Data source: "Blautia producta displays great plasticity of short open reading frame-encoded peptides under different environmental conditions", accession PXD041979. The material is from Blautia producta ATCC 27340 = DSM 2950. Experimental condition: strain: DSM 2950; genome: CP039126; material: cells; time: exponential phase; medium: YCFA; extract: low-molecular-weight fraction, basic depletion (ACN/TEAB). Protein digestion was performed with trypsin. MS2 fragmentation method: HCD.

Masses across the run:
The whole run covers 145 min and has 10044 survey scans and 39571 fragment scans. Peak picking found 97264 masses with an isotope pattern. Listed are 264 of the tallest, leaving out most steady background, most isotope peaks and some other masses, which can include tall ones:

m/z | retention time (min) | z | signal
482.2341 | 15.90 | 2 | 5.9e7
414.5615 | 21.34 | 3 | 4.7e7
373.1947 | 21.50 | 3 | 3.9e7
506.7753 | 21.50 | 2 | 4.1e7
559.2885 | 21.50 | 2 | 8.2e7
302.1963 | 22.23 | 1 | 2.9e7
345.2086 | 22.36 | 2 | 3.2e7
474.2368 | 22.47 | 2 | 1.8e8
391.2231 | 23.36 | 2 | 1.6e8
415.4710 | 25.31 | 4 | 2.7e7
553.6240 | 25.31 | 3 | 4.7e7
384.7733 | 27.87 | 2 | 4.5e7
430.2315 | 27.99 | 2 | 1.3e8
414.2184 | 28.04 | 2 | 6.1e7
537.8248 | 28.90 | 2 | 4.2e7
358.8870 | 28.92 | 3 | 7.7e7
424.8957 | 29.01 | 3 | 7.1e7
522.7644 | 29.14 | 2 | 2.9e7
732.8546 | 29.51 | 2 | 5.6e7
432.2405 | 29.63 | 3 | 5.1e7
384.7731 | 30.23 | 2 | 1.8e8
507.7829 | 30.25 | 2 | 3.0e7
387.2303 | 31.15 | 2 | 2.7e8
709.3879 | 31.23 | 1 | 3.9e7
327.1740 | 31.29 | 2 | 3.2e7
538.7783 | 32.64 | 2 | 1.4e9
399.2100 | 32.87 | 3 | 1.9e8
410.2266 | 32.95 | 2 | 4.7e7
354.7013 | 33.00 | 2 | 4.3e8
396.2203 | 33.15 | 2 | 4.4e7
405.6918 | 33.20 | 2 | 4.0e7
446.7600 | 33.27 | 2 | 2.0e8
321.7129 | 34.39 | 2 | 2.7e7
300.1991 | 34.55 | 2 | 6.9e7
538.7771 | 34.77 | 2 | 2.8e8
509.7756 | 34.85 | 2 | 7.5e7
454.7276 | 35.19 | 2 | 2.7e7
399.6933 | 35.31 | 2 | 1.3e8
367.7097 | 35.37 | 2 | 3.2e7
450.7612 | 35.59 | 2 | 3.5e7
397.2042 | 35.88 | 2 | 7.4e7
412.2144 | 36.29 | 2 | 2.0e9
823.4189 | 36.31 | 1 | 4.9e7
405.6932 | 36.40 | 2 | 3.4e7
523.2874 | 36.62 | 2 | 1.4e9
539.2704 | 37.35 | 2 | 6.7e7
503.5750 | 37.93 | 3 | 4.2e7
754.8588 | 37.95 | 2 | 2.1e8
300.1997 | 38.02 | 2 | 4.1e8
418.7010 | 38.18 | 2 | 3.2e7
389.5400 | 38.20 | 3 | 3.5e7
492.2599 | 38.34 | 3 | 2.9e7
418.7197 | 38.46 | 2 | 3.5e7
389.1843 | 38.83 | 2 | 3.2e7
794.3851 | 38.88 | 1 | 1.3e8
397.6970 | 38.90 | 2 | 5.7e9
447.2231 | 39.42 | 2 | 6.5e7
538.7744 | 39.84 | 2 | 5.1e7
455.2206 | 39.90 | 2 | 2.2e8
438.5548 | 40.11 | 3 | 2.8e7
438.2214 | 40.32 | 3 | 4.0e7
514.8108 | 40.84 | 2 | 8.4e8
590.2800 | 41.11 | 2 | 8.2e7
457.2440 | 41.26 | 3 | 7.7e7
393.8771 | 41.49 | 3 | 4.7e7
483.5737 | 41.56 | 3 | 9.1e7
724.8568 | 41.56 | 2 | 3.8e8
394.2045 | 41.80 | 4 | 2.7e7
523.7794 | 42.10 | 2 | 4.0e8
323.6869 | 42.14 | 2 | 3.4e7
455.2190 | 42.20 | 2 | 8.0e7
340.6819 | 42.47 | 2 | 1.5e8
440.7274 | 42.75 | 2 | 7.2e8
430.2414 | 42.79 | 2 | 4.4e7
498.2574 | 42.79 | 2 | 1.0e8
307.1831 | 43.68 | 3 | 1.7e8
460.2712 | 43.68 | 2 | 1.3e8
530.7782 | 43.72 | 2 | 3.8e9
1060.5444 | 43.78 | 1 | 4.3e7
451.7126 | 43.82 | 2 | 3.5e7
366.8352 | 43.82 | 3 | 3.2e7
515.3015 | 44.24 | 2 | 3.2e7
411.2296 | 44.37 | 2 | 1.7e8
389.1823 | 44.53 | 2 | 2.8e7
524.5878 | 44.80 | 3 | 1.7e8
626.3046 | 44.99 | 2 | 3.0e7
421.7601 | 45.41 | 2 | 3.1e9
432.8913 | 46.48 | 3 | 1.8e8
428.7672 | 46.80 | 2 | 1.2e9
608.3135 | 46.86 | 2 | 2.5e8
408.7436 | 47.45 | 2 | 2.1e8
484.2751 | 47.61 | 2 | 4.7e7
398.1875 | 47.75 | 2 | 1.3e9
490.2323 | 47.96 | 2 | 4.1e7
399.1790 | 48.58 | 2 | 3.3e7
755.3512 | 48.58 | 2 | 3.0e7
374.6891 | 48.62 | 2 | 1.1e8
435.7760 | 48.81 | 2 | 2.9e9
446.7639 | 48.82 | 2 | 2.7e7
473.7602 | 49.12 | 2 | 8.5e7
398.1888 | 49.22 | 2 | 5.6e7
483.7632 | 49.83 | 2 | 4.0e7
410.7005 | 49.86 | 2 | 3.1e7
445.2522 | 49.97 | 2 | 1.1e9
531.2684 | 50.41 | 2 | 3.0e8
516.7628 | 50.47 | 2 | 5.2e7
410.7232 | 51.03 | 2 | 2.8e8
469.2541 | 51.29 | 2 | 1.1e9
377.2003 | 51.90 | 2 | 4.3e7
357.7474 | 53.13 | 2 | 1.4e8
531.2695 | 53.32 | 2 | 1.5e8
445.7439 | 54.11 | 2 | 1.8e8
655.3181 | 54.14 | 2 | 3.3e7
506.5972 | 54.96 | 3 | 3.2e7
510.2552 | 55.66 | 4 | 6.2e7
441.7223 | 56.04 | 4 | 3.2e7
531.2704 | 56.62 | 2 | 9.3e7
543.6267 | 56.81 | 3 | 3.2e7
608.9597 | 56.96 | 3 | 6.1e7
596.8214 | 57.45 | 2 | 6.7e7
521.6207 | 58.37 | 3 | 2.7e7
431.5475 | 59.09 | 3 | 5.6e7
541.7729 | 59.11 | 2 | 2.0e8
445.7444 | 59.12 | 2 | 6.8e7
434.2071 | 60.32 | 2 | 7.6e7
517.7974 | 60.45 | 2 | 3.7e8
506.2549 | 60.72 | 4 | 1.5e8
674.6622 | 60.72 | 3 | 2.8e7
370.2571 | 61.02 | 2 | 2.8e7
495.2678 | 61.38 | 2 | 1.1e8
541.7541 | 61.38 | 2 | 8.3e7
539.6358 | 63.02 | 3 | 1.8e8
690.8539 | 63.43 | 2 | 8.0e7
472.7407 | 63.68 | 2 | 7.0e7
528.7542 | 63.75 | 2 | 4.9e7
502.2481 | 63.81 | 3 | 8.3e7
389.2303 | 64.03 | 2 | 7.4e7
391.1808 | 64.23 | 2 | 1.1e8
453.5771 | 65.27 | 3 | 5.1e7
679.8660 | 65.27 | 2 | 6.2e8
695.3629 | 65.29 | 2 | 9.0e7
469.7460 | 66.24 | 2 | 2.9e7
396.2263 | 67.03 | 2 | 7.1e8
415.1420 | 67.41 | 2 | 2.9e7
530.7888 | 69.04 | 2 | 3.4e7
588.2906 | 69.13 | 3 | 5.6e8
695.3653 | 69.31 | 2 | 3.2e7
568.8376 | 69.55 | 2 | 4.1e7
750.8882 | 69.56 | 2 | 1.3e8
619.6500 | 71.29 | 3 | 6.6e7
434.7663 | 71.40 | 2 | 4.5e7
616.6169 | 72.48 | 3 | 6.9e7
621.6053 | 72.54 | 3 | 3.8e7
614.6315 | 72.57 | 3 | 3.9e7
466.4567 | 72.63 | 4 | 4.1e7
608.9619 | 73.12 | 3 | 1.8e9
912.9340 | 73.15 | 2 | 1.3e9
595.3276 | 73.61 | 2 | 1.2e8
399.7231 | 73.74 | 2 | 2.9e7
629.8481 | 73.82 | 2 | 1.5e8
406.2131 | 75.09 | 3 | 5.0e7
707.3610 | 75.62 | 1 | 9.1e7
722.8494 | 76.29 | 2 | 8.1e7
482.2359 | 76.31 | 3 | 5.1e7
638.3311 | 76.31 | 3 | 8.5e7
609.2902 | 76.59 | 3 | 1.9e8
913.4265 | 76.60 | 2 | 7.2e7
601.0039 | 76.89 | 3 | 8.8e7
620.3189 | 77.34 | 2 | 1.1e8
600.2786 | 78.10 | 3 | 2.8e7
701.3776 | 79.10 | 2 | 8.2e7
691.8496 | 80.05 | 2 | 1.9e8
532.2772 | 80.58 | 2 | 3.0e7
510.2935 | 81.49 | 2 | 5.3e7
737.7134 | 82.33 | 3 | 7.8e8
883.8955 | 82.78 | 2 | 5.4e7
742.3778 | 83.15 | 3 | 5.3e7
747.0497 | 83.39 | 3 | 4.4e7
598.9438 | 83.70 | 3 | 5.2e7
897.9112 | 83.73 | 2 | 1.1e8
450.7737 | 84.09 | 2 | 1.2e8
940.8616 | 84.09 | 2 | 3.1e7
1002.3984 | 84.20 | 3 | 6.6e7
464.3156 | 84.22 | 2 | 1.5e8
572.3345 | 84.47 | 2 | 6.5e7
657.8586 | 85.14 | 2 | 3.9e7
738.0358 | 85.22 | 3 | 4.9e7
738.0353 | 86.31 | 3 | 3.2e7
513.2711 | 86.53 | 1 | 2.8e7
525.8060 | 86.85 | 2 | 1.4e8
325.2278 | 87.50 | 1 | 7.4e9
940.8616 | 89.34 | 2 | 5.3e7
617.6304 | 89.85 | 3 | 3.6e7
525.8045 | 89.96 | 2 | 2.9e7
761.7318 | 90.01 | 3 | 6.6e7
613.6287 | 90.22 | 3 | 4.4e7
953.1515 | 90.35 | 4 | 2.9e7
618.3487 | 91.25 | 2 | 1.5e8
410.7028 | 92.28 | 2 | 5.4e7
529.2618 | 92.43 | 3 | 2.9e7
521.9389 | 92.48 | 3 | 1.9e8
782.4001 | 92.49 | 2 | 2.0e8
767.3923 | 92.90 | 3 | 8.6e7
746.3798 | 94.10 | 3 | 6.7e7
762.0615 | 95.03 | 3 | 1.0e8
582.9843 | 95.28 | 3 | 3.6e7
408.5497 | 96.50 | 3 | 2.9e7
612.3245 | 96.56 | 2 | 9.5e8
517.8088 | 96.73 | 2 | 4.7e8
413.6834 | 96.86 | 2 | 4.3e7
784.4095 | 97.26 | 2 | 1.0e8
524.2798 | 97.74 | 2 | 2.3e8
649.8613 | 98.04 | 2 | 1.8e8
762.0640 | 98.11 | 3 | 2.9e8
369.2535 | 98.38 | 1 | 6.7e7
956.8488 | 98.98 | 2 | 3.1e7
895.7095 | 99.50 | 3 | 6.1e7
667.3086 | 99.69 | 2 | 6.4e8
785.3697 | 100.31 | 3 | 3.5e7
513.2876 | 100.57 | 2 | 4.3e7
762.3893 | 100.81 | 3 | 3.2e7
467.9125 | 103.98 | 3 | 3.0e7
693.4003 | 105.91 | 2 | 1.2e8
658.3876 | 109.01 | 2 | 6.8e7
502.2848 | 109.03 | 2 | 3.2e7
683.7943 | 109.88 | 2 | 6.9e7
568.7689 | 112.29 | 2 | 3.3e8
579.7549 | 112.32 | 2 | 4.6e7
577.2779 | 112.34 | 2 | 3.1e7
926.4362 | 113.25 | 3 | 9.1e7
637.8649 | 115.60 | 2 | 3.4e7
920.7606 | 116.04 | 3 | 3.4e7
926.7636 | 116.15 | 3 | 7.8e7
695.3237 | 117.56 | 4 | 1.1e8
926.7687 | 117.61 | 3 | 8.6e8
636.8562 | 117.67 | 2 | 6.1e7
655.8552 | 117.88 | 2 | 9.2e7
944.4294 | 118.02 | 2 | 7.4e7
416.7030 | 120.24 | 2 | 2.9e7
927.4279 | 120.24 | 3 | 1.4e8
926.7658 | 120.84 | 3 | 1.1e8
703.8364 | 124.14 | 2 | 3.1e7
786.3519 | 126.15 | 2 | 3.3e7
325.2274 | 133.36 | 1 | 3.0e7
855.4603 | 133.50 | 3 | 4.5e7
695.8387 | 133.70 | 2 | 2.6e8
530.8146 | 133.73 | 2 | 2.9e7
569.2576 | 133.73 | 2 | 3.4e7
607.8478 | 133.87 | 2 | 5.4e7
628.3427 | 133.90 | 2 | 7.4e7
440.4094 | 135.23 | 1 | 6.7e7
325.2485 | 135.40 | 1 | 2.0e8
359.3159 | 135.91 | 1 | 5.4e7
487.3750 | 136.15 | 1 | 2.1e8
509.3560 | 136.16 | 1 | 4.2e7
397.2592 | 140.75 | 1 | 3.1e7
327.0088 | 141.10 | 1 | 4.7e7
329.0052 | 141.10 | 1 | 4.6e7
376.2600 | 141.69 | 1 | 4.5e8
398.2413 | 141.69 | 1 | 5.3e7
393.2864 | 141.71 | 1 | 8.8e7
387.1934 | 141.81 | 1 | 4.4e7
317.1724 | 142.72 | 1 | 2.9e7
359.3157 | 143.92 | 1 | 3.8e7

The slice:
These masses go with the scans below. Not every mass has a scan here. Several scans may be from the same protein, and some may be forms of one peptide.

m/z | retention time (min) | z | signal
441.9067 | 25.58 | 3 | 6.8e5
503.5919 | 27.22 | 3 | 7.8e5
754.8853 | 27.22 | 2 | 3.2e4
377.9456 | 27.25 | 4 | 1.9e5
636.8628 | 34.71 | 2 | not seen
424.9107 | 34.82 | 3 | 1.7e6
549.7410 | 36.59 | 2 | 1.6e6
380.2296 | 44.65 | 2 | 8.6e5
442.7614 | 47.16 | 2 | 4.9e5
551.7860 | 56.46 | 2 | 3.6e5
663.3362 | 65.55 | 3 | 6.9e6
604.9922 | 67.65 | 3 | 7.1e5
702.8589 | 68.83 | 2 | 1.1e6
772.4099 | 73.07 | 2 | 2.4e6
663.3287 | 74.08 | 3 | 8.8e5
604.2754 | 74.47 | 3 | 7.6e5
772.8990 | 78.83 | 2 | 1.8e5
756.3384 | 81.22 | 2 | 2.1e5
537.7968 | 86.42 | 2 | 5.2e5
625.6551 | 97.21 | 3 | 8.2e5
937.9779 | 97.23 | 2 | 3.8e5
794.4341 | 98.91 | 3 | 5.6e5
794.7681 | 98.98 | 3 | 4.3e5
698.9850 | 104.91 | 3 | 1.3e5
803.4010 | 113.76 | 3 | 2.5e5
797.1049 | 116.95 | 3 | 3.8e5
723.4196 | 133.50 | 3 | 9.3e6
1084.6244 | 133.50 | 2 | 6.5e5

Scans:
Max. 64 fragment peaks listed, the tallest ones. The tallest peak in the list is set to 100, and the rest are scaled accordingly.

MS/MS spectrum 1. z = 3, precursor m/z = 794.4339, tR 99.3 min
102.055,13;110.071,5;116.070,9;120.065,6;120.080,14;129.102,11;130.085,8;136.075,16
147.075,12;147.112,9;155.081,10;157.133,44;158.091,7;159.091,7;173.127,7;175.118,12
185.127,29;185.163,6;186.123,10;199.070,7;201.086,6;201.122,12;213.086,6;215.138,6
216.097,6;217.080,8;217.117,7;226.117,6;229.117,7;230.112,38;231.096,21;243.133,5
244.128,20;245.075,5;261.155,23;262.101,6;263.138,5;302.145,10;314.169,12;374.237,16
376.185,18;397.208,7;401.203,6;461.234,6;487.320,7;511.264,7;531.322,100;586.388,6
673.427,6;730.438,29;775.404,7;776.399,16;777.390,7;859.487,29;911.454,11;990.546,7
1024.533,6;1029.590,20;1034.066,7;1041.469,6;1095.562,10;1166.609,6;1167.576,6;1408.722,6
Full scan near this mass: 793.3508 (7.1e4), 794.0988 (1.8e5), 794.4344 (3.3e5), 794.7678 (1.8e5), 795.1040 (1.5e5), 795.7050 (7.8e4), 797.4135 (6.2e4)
Leading candidate: ALESPLYHIAANAGLEGSVIINK via the M+1 peak - 99%
Peaks accounted for: 147.112 = y(1); 261.155 = y(2); 374.237 = y(3); 487.320 = y(4); 586.388 = y(5); 673.427 = y(6); 730.438 = y(7); 859.487 = y(8); 1029.590 = y(10); 990.546 = y(19)²⁺; 1034.066 = y(20)²⁺; 185.127 = b(2); 314.169 = b(3); 401.203 = b(4); 911.454 = b(8); 1024.533 = b(9); 1095.562 = b(10); 1166.609 = b(11); 1408.722 = b(14); 129.102 = y(1)-H2O; 130.085 = y(1)-NH3; 244.128 = y(2)-NH3; 157.133 = a(2); 199.070 = int(ES-H2O); 215.138 = int(LE-CO); 217.080 = int(ES); 243.133 = int(LE); 461.234 = int(SPLY); 511.264 = int(PLYH); 102.055 = Imm-E; 110.071 = Imm-H; 136.075 = Imm-Y

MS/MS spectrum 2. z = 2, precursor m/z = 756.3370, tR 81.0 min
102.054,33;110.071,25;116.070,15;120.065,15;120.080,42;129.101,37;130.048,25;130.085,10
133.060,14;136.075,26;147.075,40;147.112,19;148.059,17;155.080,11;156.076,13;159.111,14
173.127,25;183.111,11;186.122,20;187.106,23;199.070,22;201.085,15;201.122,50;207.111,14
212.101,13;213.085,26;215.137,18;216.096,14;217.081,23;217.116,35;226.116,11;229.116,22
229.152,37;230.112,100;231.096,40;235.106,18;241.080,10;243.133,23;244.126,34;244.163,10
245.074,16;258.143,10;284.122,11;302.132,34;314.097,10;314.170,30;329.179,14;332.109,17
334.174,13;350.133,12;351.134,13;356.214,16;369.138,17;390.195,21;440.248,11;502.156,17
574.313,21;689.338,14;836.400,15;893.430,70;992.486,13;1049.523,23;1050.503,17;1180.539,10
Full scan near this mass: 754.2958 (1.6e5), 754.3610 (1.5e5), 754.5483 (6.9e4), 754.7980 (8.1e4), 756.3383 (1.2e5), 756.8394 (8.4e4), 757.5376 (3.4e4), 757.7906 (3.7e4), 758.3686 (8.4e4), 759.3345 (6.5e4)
Leading candidate: ESDMGVGFDALNEK - 99%
Peaks accounted for: 147.112 = y(1); 390.195 = y(3); 574.313 = y(5); 689.338 = y(6); 836.400 = y(7); 893.430 = y(8); 992.486 = y(9); 1049.523 = y(10); 1180.539 = y(11); 217.081 = b(2); 332.109 = b(3); 129.101 = y(1)-H2O; 130.085 = y(1)-NH3; 258.143 = y(2)-H2O; 199.070 = b(2)-H2O; 314.097 = b(3)-H2O; 502.156 = b(5)-H2O; 102.054 = a(1); 120.080 = Imm-F

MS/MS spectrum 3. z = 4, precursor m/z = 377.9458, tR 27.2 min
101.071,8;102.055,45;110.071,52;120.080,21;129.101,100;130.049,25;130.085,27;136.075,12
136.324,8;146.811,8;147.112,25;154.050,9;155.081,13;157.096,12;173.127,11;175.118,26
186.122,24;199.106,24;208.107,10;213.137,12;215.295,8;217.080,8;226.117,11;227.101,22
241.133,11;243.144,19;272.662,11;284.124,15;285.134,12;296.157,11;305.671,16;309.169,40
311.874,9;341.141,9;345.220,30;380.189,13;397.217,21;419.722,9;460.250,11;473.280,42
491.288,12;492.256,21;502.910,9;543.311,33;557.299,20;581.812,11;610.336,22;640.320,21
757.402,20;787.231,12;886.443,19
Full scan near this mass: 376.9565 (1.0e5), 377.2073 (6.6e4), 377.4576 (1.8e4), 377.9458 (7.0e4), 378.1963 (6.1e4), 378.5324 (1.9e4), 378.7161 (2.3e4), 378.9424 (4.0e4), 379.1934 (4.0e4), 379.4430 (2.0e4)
Leading candidate: KNPGEPEFHQAVR - 99%
Peaks accounted for: 175.118 = y(1); 345.220 = y(3); 473.280 = y(4); 610.336 = y(5); 305.671 = y(5)²⁺; 757.402 = y(6); 886.443 = y(7); 296.157 = y(7)³⁺; 492.256 = y(8)²⁺; 243.144 = b(2); 397.217 = b(4); 226.117 = b(2)-NH3; 380.189 = b(4)-NH3; 284.124 = int(PGE); 101.071 = Imm-Q; 102.055 = Imm-E; 110.071 = Imm-H; 120.080 = Imm-F

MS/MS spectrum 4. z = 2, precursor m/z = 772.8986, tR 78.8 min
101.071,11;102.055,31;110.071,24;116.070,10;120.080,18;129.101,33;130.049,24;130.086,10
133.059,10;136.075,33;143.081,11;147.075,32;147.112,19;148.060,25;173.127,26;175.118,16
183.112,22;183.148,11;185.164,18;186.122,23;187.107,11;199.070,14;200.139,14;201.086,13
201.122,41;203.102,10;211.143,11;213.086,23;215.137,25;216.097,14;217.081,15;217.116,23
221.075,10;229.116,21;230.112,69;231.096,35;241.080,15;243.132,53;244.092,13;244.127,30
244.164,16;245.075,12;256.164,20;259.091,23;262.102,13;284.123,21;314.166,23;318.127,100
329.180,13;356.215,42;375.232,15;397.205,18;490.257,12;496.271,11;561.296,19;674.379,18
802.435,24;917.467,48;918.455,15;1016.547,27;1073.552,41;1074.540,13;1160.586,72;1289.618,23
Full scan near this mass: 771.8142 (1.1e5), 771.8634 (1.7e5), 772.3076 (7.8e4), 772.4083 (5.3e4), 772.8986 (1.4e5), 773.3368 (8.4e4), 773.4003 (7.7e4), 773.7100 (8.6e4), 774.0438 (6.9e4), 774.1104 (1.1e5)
Leading candidate: AALESGVN(+0.98)QLADTVR - 95%
Peaks accounted for: 175.118 = y(1); 375.232 = y(3); 490.257 = y(4); 561.296 = y(5); 674.379 = y(6); 802.435 = y(7); 917.467 = y(8); 1073.552 = y(10); 1160.586 = y(11); 1289.618 = y(12); 143.081 = b(2); 256.164 = b(3); 244.127 = int(SGV); 101.071 = Imm-Q; 102.055 = Imm-E

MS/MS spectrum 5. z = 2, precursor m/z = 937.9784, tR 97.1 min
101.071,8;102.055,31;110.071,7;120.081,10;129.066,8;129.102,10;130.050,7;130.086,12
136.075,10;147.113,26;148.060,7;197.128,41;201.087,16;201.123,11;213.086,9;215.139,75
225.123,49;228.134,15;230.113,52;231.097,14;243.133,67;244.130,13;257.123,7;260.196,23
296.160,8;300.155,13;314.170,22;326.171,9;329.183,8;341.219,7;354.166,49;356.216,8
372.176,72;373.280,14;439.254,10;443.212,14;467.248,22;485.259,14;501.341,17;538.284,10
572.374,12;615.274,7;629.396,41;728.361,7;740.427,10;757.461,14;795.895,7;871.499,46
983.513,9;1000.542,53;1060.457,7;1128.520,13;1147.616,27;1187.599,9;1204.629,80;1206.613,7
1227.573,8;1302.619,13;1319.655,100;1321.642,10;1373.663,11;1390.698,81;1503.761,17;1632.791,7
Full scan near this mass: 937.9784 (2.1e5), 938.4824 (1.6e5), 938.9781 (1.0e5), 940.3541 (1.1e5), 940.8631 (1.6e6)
Leading candidate: EIELADGFENQGAQLIK - 99%
Peaks accounted for: 147.113 = y(1); 260.196 = y(2); 373.280 = y(3); 501.341 = y(4); 572.374 = y(5); 629.396 = y(6); 757.461 = y(7); 871.499 = y(8); 1000.542 = y(9); 1147.616 = y(10); 1204.629 = y(11); 1319.655 = y(12); 1390.698 = y(13); 1503.761 = y(14); 243.133 = b(2); 372.176 = b(3); 485.259 = b(4); 129.102 = y(1)-H2O; 130.086 = y(1)-NH3; 740.427 = y(7)-NH3; 983.513 = y(9)-NH3; 1187.599 = y(11)-NH3; 1302.619 = y(12)-NH3; 1373.663 = y(13)-NH3; 225.123 = b(2)-H2O; 354.166 = b(3)-H2O; 467.248 = b(4)-H2O; 538.284 = b(5)-H2O; 102.055 = a(1); 215.139 = a(2); 129.066 = int(GA); 257.123 = int(QGA); 296.160 = int(ELA-H2O); 300.155 = int(LAD); 314.170 = int(ELA); 356.216 = int(IEL); 101.071 = Imm-Q; 120.081 = Imm-F

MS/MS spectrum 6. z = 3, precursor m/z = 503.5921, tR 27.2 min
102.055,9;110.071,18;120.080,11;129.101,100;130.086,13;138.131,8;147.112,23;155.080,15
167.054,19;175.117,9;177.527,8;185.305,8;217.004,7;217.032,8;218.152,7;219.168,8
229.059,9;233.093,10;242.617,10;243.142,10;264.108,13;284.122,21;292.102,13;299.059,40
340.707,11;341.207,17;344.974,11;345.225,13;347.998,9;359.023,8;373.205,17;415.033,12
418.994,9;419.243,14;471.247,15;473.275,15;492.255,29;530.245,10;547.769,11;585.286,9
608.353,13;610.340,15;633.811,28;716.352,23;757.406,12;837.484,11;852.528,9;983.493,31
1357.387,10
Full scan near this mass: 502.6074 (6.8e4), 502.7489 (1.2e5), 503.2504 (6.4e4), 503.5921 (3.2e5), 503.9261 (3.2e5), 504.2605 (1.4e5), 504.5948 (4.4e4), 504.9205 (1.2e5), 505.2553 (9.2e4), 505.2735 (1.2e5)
Same neutral mass as scan 3, in a different charge state and at about the same time. Shared peaks include that scan's b(2), y(1), y(3), y(4), y(5), y(6) and y(8)²⁺.
Leading candidate: KNPGEPEFHQAVR - 99%
Peaks accounted for: 175.117 = y(1); 345.225 = y(3); 473.275 = y(4); 610.340 = y(5); 757.406 = y(6); 983.493 = y(8); 492.255 = y(8)²⁺; 585.286 = y(10)²⁺; 633.811 = y(11)²⁺; 243.142 = b(2); 547.769 = y(9)-H2O²⁺; 284.122 = int(PGE); 102.055 = Imm-E; 110.071 = Imm-H; 120.080 = Imm-F

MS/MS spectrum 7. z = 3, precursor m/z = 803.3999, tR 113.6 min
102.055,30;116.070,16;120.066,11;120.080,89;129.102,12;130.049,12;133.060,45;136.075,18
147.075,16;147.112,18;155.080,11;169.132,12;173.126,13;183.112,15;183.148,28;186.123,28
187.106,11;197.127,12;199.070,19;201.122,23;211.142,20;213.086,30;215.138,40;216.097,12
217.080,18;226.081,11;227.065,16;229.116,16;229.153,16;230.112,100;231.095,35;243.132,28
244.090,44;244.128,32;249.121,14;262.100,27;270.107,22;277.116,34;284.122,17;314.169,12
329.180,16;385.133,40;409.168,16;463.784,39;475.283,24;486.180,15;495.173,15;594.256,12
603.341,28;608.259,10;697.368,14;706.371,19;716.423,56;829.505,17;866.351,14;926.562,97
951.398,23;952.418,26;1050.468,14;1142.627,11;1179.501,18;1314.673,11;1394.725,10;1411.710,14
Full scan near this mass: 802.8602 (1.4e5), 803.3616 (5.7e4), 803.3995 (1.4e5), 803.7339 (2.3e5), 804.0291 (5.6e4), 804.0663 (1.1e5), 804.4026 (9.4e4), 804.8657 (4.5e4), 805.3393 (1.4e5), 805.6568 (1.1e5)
Leading candidate: ELLSEYDFPGDDTPIIQGSALK - 90%
Peaks accounted for: 147.112 = y(1); 475.283 = y(5); 603.341 = y(6); 716.423 = y(7); 829.505 = y(8); 926.562 = y(9); 463.784 = y(9)²⁺; 1142.627 = y(11); 1314.673 = y(13); 706.371 = y(14)²⁺; 243.132 = b(2); 129.102 = y(1)-H2O; 201.122 = y(4)-NH3²⁺; 697.368 = y(14)-H2O²⁺; 102.055 = a(1); 215.138 = a(2); 216.097 = int(GSA); 270.107 = int(PGD); 329.180 = int(GSAL); 385.133 = int(PGDD); 486.180 = int(PGDDT); 120.080 = Imm-F; 136.075 = Imm-Y

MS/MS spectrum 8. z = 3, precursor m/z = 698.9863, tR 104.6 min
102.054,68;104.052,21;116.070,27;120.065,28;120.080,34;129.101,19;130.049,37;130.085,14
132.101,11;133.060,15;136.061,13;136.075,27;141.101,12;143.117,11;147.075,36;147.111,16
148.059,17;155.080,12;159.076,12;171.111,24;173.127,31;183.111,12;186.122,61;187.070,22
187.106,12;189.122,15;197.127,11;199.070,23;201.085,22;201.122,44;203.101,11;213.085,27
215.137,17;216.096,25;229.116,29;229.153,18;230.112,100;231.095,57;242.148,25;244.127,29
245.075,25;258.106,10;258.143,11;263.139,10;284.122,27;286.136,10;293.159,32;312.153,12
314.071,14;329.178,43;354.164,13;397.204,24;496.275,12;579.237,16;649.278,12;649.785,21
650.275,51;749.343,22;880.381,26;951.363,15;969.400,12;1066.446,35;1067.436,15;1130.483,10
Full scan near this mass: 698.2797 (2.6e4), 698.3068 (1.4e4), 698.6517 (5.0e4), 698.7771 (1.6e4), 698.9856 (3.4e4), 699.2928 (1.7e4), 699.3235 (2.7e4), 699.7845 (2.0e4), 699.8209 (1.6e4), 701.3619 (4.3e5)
Leading candidate: VAAISAGDDEVGEMVADAMDK via the M+1 peak - 90%
Peaks accounted for: 147.111 = y(1); 579.237 = y(5); 650.275 = y(6); 749.343 = y(7); 880.381 = y(8); 1066.446 = y(10); 171.111 = b(2); 242.148 = b(3); 129.101 = y(1)-H2O; 130.085 = y(1)-NH3; 244.127 = y(2)-H2O; 143.117 = a(2); 102.054 = Imm-E; 104.052 = Imm-M

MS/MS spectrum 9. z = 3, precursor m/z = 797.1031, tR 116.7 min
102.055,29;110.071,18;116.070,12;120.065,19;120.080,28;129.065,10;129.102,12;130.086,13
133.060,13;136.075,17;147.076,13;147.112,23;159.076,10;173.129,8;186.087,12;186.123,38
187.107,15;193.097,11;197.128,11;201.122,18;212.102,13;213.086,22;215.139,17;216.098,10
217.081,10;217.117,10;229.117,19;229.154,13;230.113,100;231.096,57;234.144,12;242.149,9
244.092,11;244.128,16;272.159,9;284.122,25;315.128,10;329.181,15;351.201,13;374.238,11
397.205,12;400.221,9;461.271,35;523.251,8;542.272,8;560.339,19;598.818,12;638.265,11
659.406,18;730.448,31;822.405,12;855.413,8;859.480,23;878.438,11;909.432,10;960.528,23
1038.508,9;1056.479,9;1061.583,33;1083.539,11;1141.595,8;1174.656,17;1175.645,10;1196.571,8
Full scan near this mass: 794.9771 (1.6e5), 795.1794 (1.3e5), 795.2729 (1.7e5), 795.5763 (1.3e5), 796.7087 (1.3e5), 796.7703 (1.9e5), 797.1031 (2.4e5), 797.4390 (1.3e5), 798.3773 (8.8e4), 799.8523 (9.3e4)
Leading candidate: SALQNATSVAGTLLTTEAVVSNIK via the M+1 peak - 95%
Peaks accounted for: 147.112 = y(1); 374.238 = y(3); 461.271 = y(4); 560.339 = y(5); 659.406 = y(6); 730.448 = y(7); 859.480 = y(8); 960.528 = y(9); 1061.583 = y(10); 1174.656 = y(11); 159.076 = b(2); 272.159 = b(3); 400.221 = b(4); 129.102 = y(1)-H2O; 130.086 = y(1)-NH3; 855.413 = b(9)-NH3; 1083.539 = b(12)-H2O; 212.102 = int(AGT-H2O); 230.113 = int(AGT); 329.181 = int(VAGT); 102.055 = Imm-E

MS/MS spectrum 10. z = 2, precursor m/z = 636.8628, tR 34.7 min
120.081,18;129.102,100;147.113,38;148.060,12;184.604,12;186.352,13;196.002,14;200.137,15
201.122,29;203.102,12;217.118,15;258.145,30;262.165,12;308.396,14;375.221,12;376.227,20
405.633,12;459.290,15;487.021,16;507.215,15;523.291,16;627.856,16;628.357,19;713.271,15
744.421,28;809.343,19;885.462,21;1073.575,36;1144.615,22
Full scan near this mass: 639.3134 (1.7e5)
Leading candidate: KATEVAVDAIQK - 99%
Peaks accounted for: 147.113 = y(1); 459.290 = y(4); 744.421 = y(7); 1073.575 = y(10); 1144.615 = y(11); 200.137 = b(2); 885.462 = b(9); 129.102 = y(1)-H2O; 258.145 = y(2)-NH3; 627.856 = parent-H2O²⁺; 628.357 = parent-H2O²⁺ M+1

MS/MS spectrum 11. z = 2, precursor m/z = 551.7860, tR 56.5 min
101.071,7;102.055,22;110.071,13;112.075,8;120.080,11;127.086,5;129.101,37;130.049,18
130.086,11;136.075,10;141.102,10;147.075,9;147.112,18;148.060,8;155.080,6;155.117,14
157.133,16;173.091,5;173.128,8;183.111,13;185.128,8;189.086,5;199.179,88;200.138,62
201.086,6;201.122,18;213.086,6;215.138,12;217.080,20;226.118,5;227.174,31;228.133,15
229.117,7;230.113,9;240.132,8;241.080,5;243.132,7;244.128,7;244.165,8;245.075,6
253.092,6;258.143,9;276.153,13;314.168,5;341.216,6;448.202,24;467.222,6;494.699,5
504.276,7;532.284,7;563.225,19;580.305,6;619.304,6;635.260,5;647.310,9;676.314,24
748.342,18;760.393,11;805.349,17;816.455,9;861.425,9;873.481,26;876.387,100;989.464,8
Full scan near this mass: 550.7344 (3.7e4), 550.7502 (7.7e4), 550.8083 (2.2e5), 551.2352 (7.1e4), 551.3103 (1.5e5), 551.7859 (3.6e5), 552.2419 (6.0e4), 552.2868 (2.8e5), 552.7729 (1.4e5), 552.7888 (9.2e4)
Leading candidate: LIAELDGDEK - 99%
Peaks accounted for: 147.112 = y(1); 276.153 = y(2); 448.202 = y(4); 563.225 = y(5); 676.314 = y(6); 805.349 = y(7); 876.387 = y(8); 989.464 = y(9); 227.174 = b(2); 129.101 = y(1)-H2O; 130.086 = y(1)-NH3; 258.143 = y(2)-H2O; 199.179 = a(2); 314.168 = int(IAE); 102.055 = Imm-E

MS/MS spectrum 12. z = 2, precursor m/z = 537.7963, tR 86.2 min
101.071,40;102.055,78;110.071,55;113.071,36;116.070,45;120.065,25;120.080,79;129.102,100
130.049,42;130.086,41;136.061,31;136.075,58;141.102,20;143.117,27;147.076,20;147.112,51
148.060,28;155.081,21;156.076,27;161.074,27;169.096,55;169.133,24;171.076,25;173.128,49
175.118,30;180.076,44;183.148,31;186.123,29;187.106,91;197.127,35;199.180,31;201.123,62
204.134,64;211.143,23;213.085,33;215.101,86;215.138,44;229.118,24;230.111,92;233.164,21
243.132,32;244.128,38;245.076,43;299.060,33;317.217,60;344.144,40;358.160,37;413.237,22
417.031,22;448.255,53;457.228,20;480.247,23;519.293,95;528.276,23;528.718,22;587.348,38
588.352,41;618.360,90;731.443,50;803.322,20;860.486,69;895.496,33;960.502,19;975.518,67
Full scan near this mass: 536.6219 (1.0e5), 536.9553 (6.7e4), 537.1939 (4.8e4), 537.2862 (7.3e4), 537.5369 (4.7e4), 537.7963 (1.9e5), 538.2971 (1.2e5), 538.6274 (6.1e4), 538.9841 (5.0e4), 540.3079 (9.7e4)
Leading candidate: VDELVAMLGK - 99%
Peaks accounted for: 147.112 = y(1); 204.134 = y(2); 317.217 = y(3); 448.255 = y(4); 519.293 = y(5); 618.360 = y(6); 731.443 = y(7); 860.486 = y(8); 975.518 = y(9); 215.101 = b(2); 344.144 = b(3); 457.228 = b(4); 129.102 = y(1)-H2O; 130.086 = y(1)-NH3; 186.123 = y(2)-H2O; 187.106 = a(2); 358.160 = int(DEL); 413.237 = int(ELVA); 102.055 = Imm-E

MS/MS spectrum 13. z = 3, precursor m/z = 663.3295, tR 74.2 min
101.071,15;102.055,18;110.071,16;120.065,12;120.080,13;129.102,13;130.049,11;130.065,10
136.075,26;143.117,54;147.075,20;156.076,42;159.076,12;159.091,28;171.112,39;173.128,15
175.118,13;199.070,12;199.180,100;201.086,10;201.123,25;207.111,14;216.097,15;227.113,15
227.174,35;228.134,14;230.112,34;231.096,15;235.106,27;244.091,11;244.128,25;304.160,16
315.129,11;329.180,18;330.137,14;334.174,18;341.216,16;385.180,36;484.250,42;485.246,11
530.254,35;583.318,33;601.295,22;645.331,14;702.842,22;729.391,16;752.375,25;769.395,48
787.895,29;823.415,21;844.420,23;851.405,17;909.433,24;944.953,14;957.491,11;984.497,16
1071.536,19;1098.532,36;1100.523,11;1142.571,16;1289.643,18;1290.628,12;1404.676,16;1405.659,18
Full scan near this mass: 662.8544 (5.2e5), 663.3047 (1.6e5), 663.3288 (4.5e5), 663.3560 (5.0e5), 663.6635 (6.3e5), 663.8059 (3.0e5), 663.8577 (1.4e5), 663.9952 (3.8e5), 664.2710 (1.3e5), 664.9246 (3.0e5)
Leading candidate: VAGN(+0.98)AAVDFANIDKAPEER - 95%
Peaks accounted for: 175.118 = y(1); 304.160 = y(2); 530.254 = y(4); 601.295 = y(5); 729.391 = y(6); 844.420 = y(7); 957.491 = y(8); 1071.536 = y(9); 1142.571 = y(10); 1289.643 = y(11); 645.331 = y(11)²⁺; 1404.676 = y(12); 702.842 = y(12)²⁺; 752.375 = y(13)²⁺; 787.895 = y(14)²⁺; 823.415 = y(15)²⁺; 909.433 = y(17)²⁺; 944.953 = y(18)²⁺; 171.112 = b(2); 228.134 = b(3); 769.395 = b(16)-H2O²⁺; 143.117 = a(2); 244.091 = int(AGN(+0.98)); 315.129 = int(AGN(+0.98)A); 102.055 = Imm-E; 120.080 = Imm-F

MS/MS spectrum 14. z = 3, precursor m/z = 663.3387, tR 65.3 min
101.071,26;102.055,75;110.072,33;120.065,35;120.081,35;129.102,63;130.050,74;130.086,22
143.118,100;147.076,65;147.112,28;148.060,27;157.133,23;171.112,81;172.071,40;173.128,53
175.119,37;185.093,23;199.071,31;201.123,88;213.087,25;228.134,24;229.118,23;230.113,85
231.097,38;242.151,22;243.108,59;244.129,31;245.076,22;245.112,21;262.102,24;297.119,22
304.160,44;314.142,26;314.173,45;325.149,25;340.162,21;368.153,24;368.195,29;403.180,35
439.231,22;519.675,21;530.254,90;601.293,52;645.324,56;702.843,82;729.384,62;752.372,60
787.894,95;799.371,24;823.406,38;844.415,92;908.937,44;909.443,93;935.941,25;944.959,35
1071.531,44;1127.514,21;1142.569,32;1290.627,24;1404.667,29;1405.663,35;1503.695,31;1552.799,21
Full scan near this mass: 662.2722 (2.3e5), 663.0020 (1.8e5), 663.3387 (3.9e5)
Leading candidate: VAGNAAVDFANIDKAPEER via the M+1 peak - 98%
Peaks accounted for: 175.119 = y(1); 304.160 = y(2); 530.254 = y(4); 601.293 = y(5); 729.384 = y(6); 844.415 = y(7); 1071.531 = y(9); 1142.569 = y(10); 645.324 = y(11)²⁺; 1404.667 = y(12); 702.843 = y(12)²⁺; 752.372 = y(13)²⁺; 787.894 = y(14)²⁺; 823.406 = y(15)²⁺; 908.937 = y(17)²⁺; 171.112 = b(2); 228.134 = b(3); 935.941 = y(18)-NH3²⁺; 325.149 = b(4)-NH3; 143.118 = a(2); 172.071 = int(GN); 201.123 = int(ID-CO); 229.118 = int(ID); 242.151 = int(AAV); 243.108 = int(AGN); 244.129 = int(DK); 102.055 = Imm-E; 120.081 = Imm-F; 909.443 = y(17)²⁺ M+1; 1405.663 = y(12) M+1

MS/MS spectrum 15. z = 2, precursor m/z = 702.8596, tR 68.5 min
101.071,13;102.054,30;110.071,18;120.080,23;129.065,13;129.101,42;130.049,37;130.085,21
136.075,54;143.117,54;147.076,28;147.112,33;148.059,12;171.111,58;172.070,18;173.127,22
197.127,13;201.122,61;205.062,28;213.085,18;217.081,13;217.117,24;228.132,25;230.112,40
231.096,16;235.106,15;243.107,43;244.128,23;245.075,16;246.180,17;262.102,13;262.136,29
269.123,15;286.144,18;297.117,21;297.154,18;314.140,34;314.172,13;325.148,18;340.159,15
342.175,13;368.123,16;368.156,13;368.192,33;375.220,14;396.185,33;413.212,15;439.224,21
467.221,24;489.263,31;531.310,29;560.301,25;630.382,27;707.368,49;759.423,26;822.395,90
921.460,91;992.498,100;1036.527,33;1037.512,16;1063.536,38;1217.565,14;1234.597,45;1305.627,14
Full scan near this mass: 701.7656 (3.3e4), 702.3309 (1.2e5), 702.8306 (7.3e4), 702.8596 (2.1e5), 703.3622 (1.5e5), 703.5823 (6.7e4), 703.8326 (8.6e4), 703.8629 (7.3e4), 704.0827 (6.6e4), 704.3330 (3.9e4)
Leading candidate: VAGNAAVDFANIDK - 99%
Peaks accounted for: 147.112 = y(1); 262.136 = y(2); 375.220 = y(3); 489.263 = y(4); 560.301 = y(5); 707.368 = y(6); 822.395 = y(7); 921.460 = y(8); 992.498 = y(9); 1063.536 = y(10); 1234.597 = y(12); 1305.627 = y(13); 171.111 = b(2); 228.132 = b(3); 342.175 = b(4); 413.212 = b(5); 129.101 = y(1)-H2O; 130.085 = y(1)-NH3; 244.128 = y(2)-H2O; 1217.565 = y(12)-NH3; 325.148 = b(4)-NH3; 396.185 = b(5)-NH3; 467.221 = b(6)-NH3; 143.117 = a(2); 101.071 = int(AG-CO); 129.065 = int(AG); 172.070 = int(GN); 243.107 = int(AGN); 120.080 = Imm-F

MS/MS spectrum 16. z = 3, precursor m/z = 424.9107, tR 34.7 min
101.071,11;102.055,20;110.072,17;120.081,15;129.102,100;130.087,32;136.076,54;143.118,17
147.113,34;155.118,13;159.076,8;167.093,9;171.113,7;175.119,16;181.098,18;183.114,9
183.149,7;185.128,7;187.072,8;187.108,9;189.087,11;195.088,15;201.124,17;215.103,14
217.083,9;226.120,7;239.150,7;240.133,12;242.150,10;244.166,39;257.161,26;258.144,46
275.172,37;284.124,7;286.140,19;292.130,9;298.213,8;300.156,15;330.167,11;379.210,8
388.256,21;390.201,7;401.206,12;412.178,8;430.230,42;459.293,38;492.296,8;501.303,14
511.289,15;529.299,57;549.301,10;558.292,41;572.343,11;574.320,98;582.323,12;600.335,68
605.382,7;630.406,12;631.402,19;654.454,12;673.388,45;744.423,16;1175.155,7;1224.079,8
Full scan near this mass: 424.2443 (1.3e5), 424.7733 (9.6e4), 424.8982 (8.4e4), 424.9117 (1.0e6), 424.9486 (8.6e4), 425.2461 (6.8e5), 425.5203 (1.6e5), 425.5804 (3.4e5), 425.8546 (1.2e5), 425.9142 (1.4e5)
The same neutral mass as scan 10, in a different charge state and at about the same time. Shared peaks include scan 10's y(1), y(4) and y(7).
Leading candidate: KATEVAVDAIQK - 99%
Peaks accounted for: 147.113 = y(1); 275.172 = y(2); 388.256 = y(3); 459.293 = y(4); 574.320 = y(5); 673.388 = y(6); 744.423 = y(7); 430.230 = b(4); 529.299 = b(5); 600.335 = b(6); 129.102 = y(1)-H2O; 130.087 = y(1)-NH3; 257.161 = y(2)-H2O; 258.144 = y(2)-NH3; 183.114 = b(2)-NH3; 511.289 = b(5)-H2O; 582.323 = b(6)-H2O; 501.303 = a(5); 572.343 = a(6); 143.118 = int(VA-CO); 159.076 = int(DA-CO); 171.113 = int(VA); 185.128 = int(AI); 187.072 = int(DA); 187.108 = int(VD-CO); 215.103 = int(VD); 242.150 = int(IQ); 286.140 = int(AVD); 300.156 = int(EVA); 330.167 = int(TEV); 401.206 = int(ATEV); 101.071 = Imm-Q; 102.055 = Imm-E

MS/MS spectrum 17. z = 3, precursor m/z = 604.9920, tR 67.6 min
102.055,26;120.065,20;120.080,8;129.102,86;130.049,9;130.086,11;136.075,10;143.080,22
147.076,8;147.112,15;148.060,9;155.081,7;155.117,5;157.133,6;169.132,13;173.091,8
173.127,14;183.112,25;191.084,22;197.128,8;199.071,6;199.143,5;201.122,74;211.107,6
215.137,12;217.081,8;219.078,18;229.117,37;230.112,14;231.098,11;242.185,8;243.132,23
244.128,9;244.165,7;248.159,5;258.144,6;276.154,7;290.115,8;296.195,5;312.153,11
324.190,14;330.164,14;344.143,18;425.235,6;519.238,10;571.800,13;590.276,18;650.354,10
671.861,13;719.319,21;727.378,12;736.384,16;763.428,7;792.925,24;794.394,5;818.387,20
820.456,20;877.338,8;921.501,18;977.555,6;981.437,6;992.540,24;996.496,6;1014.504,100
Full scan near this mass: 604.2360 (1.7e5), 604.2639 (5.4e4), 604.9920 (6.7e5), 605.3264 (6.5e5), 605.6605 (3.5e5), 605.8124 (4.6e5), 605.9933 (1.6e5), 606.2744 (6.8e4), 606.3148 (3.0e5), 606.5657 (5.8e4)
Leading candidate: EVLESLKPVVEANEEK - 99%
Peaks accounted for: 147.112 = y(1); 276.154 = y(2); 519.238 = y(4); 590.276 = y(5); 719.319 = y(6); 818.387 = y(7); 1014.504 = y(9); 571.800 = y(10)²⁺; 671.861 = y(12)²⁺; 736.384 = y(13)²⁺; 792.925 = y(14)²⁺; 229.117 = b(2); 129.102 = y(1)-H2O; 130.086 = y(1)-NH3; 258.144 = y(2)-H2O; 996.496 = y(9)-H2O; 727.378 = y(13)-H2O²⁺; 211.107 = b(2)-H2O; 324.190 = b(3)-H2O; 977.555 = b(9)-H2O; 102.055 = a(1); 201.122 = a(2); 169.132 = int(PV-CO); 197.128 = int(PV); 199.071 = int(ES-H2O); 199.143 = int(VV); 215.137 = int(LE-CO); 217.081 = int(ES); 242.185 = int(LK); 243.132 = int(LE); 296.195 = int(PVV); 312.153 = int(LES-H2O); 330.164 = int(LES); 425.235 = int(PVVE)
Likely interfering peptide: SMATGLATMVTK (2+), giving 219.078 = b(2); 248.159 = y(2); 290.115 = b(3); 650.354 = y(6); 820.456 = y(8); 921.501 = y(9); 992.540 = y(10)

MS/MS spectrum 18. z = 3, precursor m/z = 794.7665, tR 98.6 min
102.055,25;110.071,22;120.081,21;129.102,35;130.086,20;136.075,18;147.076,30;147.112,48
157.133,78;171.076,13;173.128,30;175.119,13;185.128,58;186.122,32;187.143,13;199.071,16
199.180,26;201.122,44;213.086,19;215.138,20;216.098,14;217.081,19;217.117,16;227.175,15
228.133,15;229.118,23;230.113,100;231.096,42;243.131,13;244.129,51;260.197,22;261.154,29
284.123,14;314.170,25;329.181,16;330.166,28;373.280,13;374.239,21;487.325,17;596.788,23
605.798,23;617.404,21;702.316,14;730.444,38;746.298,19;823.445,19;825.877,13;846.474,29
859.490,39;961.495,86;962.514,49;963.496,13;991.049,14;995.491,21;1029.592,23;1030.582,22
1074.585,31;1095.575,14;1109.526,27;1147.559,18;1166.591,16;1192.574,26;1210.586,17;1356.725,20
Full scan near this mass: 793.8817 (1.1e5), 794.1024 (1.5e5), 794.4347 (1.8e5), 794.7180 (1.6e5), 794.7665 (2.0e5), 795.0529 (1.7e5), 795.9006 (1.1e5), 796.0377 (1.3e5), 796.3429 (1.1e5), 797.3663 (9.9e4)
Leading candidate: ALESPLYHIAANAGLEGSVIINK via the M+2 peak - 60% / ALESPLYHIAAN(+0.98)AGLEGSVIINK via the M+1 peak - 35%
The extra dalton could be deamidation or an isotope peak.
Peaks accounted for, assuming the first: 147.112 = y(1); 261.154 = y(2); 374.239 = y(3); 487.325 = y(4); 730.444 = y(7); 859.490 = y(8); 1029.592 = y(10); 185.128 = b(2); 314.170 = b(3); 1095.575 = b(10); 129.102 = y(1)-H2O; 130.086 = y(1)-NH3; 244.129 = y(2)-NH3; 157.133 = a(2); 330.166 = int(LES); 102.055 = Imm-E; 110.071 = Imm-H; 136.075 = Imm-Y

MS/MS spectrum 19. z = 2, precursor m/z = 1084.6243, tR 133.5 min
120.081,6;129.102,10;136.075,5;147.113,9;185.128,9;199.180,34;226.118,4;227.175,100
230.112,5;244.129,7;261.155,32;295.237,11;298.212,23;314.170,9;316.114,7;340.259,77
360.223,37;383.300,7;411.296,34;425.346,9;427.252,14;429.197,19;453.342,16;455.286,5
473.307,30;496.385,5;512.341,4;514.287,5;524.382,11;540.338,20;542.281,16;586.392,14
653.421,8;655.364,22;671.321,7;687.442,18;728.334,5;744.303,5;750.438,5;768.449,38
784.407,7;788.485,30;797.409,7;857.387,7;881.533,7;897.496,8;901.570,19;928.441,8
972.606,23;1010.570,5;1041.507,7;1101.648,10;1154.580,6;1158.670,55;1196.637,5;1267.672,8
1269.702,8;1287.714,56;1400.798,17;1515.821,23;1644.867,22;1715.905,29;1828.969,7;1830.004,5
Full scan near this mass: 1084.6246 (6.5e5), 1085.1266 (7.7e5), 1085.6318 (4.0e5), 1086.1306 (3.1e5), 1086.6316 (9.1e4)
Leading candidate: LLIIAEDIEGEALTTLIVNK - 99%
Peaks accounted for: 147.113 = y(1); 261.155 = y(2); 360.223 = y(3); 473.307 = y(4); 586.392 = y(5); 687.442 = y(6); 788.485 = y(7); 901.570 = y(8); 972.606 = y(9); 1101.648 = y(10); 1158.670 = y(11); 1287.714 = y(12); 1400.798 = y(13); 1515.821 = y(14); 1644.867 = y(15); 1715.905 = y(16); 227.175 = b(2); 340.259 = b(3); 453.342 = b(4); 524.382 = b(5); 653.421 = b(6); 768.449 = b(7); 881.533 = b(8); 1010.570 = b(9); 1196.637 = b(11); 1267.672 = b(12); 129.102 = y(1)-H2O; 244.129 = y(2)-NH3; 1269.702 = y(12)-H2O; 750.438 = b(7)-H2O; 199.180 = a(2); 425.346 = a(4); 496.385 = a(5); 185.128 = int(IA); 298.212 = int(IIA); 314.170 = int(IAE); 316.114 = int(AED); 411.296 = int(LIIA); 427.252 = int(IIAE); 429.197 = int(IAED)

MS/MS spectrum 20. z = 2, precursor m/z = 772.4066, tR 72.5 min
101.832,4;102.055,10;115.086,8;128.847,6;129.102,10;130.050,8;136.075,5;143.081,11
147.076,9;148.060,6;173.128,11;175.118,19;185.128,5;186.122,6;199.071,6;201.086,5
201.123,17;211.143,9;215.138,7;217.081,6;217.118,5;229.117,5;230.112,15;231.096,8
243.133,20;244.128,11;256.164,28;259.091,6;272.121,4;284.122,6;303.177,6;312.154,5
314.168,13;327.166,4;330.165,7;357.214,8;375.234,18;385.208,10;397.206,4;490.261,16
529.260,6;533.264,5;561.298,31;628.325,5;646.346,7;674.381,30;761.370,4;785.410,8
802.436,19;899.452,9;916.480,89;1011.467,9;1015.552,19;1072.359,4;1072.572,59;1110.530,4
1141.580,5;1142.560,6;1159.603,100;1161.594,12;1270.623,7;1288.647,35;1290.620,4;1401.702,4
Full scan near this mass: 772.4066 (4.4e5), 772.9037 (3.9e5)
Relative to scan 4, the neutral mass is about 0.98 Da lighter. Recurring here: that scan's b(2), b(3), y(1), y(3), y(4), y(5), y(6) and y(7). Moved by the same mass: scan 4's y(8) to 916.480, y(10) to 1072.572, y(11) to 1159.603, y(12) to 1288.647.
Leading candidate: AALESGVNQLADTVR - 99%
Peaks accounted for: 175.118 = y(1); 375.234 = y(3); 490.261 = y(4); 561.298 = y(5); 674.381 = y(6); 802.436 = y(7); 916.480 = y(8); 1015.552 = y(9); 1072.572 = y(10); 1159.603 = y(11); 1288.647 = y(12); 143.081 = b(2); 256.164 = b(3); 385.208 = b(4); 529.260 = b(6); 628.325 = b(7); 1270.623 = b(13); 785.410 = y(7)-NH3; 899.452 = y(8)-NH3; 115.086 = a(2); 357.214 = a(4); 173.128 = int(TV-CO); 185.128 = int(AL); 199.071 = int(ES-H2O); 201.123 = int(TV); 215.138 = int(LE-CO); 217.081 = int(ES); 243.133 = int(LE); 244.128 = int(SGV); 312.154 = int(LES-H2O); 314.168 = int(ALE); 330.165 = int(LES); 102.055 = Imm-E

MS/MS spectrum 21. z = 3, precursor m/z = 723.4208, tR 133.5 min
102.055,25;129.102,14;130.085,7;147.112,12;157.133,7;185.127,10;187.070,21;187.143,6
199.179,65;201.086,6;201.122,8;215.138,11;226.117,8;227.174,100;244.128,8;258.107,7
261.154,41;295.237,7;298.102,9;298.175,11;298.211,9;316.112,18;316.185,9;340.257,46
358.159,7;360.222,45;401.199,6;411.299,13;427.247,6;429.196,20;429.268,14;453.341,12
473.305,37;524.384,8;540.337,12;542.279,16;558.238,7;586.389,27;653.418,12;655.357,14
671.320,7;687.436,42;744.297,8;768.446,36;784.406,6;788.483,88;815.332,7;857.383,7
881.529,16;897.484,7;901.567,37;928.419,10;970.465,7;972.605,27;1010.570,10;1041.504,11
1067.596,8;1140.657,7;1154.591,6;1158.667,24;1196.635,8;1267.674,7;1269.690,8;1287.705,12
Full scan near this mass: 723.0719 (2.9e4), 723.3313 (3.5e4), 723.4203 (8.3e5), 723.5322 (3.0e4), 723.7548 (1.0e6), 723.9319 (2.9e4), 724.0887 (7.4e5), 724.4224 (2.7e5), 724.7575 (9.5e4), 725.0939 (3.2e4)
The same neutral mass as scan 19, in a different charge state and at about the same time. The peaks in common include scan 19's y(4), y(5), y(6), y(7), y(8), y(9), y(11) and y(12).
Leading candidate: LLIIAEDIEGEALTTLIVNK - 99%
Peaks accounted for: 147.112 = y(1); 261.154 = y(2); 360.222 = y(3); 473.305 = y(4); 586.389 = y(5); 687.436 = y(6); 788.483 = y(7); 901.567 = y(8); 972.605 = y(9); 1158.667 = y(11); 1287.705 = y(12); 227.174 = b(2); 340.257 = b(3); 453.341 = b(4); 653.418 = b(6); 768.446 = b(7); 881.529 = b(8); 1010.570 = b(9); 1067.596 = b(10); 1196.635 = b(11); 1267.674 = b(12); 129.102 = y(1)-H2O; 130.085 = y(1)-NH3; 244.128 = y(2)-NH3; 1140.657 = y(11)-H2O; 1269.690 = y(12)-H2O; 199.179 = a(2); 157.133 = int(IA-CO); 185.127 = int(IA); 187.070 = int(EG); 187.143 = int(LT-CO); 201.086 = int(AE); 215.138 = int(LT); 258.107 = int(GEA); 298.102 = int(AED-H2O); 298.175 = int(LTT-H2O); 298.211 = int(IIA); 316.112 = int(AED); 316.185 = int(LTT); 358.159 = int(EDI); 429.196 = int(IAED); 429.268 = int(LTTL); 102.055 = Imm-E

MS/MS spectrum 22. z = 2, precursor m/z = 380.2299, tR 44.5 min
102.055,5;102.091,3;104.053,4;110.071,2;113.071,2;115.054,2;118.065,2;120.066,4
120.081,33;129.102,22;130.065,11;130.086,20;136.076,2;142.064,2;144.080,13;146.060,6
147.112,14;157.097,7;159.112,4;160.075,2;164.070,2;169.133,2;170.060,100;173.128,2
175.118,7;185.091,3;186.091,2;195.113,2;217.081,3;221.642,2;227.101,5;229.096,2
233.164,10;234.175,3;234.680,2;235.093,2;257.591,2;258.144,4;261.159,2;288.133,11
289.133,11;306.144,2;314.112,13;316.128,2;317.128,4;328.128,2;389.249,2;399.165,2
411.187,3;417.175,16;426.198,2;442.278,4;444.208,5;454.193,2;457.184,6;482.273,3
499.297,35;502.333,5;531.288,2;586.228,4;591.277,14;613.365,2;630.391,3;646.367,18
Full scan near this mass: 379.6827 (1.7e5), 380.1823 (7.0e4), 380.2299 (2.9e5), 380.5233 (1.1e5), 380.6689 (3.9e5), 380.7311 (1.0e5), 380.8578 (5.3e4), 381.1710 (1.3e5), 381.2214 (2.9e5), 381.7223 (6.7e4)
Leading candidate: IFGPVAR - 55%
Peaks accounted for: 175.118 = y(1); 442.278 = y(4); 221.642 = y(4)²⁺; 499.297 = y(5); 646.367 = y(6); 261.159 = b(2); 482.273 = y(5)-NH3; 233.164 = a(2); 120.081 = Imm-F

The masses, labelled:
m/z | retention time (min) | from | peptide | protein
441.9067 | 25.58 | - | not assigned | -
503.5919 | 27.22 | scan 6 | KNPGEPEFHQAVR | gdhA
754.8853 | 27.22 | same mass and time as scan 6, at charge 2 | KNPGEPEFHQAVR | gdhA
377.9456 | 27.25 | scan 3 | KNPGEPEFHQAVR | gdhA
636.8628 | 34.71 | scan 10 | KATEVAVDAIQK | groL
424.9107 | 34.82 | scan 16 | KATEVAVDAIQK | groL
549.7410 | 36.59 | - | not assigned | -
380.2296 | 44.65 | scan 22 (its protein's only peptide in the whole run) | IFGPVAR (uncertain) | rplN, if the peptide is right (rests on one peptide)
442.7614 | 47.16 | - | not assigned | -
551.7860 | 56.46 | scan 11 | LIAELDGDEK | groL
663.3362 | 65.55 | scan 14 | VAGNAAVDFANIDKAPEER via the M+1 peak | tuf
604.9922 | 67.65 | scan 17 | EVLESLKPVVEANEEK | gdhA
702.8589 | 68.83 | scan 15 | VAGNAAVDFANIDK | tuf
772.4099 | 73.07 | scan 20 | AALESGVNQLADTVR | groL
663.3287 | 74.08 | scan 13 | VAGN(+0.98)AAVDFANIDKAPEER | tuf
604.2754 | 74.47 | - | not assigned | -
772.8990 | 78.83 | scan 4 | AALESGVN(+0.98)QLADTVR | groL
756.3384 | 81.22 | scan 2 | ESDMGVGFDALNEK | groL
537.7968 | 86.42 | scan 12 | VDELVAMLGK | Copper-sensing transcriptional repressor CsoR (A0ABX6JDE3)
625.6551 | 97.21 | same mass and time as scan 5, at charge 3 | EIELADGFENQGAQLIK | groL
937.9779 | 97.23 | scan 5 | EIELADGFENQGAQLIK | groL
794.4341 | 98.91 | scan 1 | ALESPLYHIAANAGLEGSVIINK via the M+1 peak | groL
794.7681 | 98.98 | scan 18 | ALESPLYHIAANAGLEGSVIINK via the M+2 peak (uncertain) | groL
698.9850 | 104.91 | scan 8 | VAAISAGDDEVGEMVADAMDK via the M+1 peak | groL
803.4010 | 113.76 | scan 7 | ELLSEYDFPGDDTPIIQGSALK | tuf
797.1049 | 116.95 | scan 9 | SALQNATSVAGTLLTTEAVVSNIK via the M+1 peak | groL
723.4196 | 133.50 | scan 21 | LLIIAEDIEGEALTTLIVNK | groL
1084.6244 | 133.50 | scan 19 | LLIIAEDIEGEALTTLIVNK | groL

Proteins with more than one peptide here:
- Scans 1, 2, 4, 5, 8, 9, 10, 11, 16, 18, 19, 20 and 21: 9 peptides of Chaperonin GroEL (groL, A0ABX6JG27). These scans cover residues 13-27, 58-74, 121-132, 146-166, 245-264, 427-436, 445-467, 470-483 and 501-524 of its 541 residues.
- Scans 3, 6 and 17: 2 peptides of Glutamate dehydrogenase (gdhA, A0ABX6JDH0). These scans cover residues 14-42 of its 444 residues.
- Scans 7, 13, 14 and 15: 3 peptides of Elongation factor Tu (tuf, A0ABX6J9Y3). These scans cover residues 40-58 and 157-178 of its 397 residues.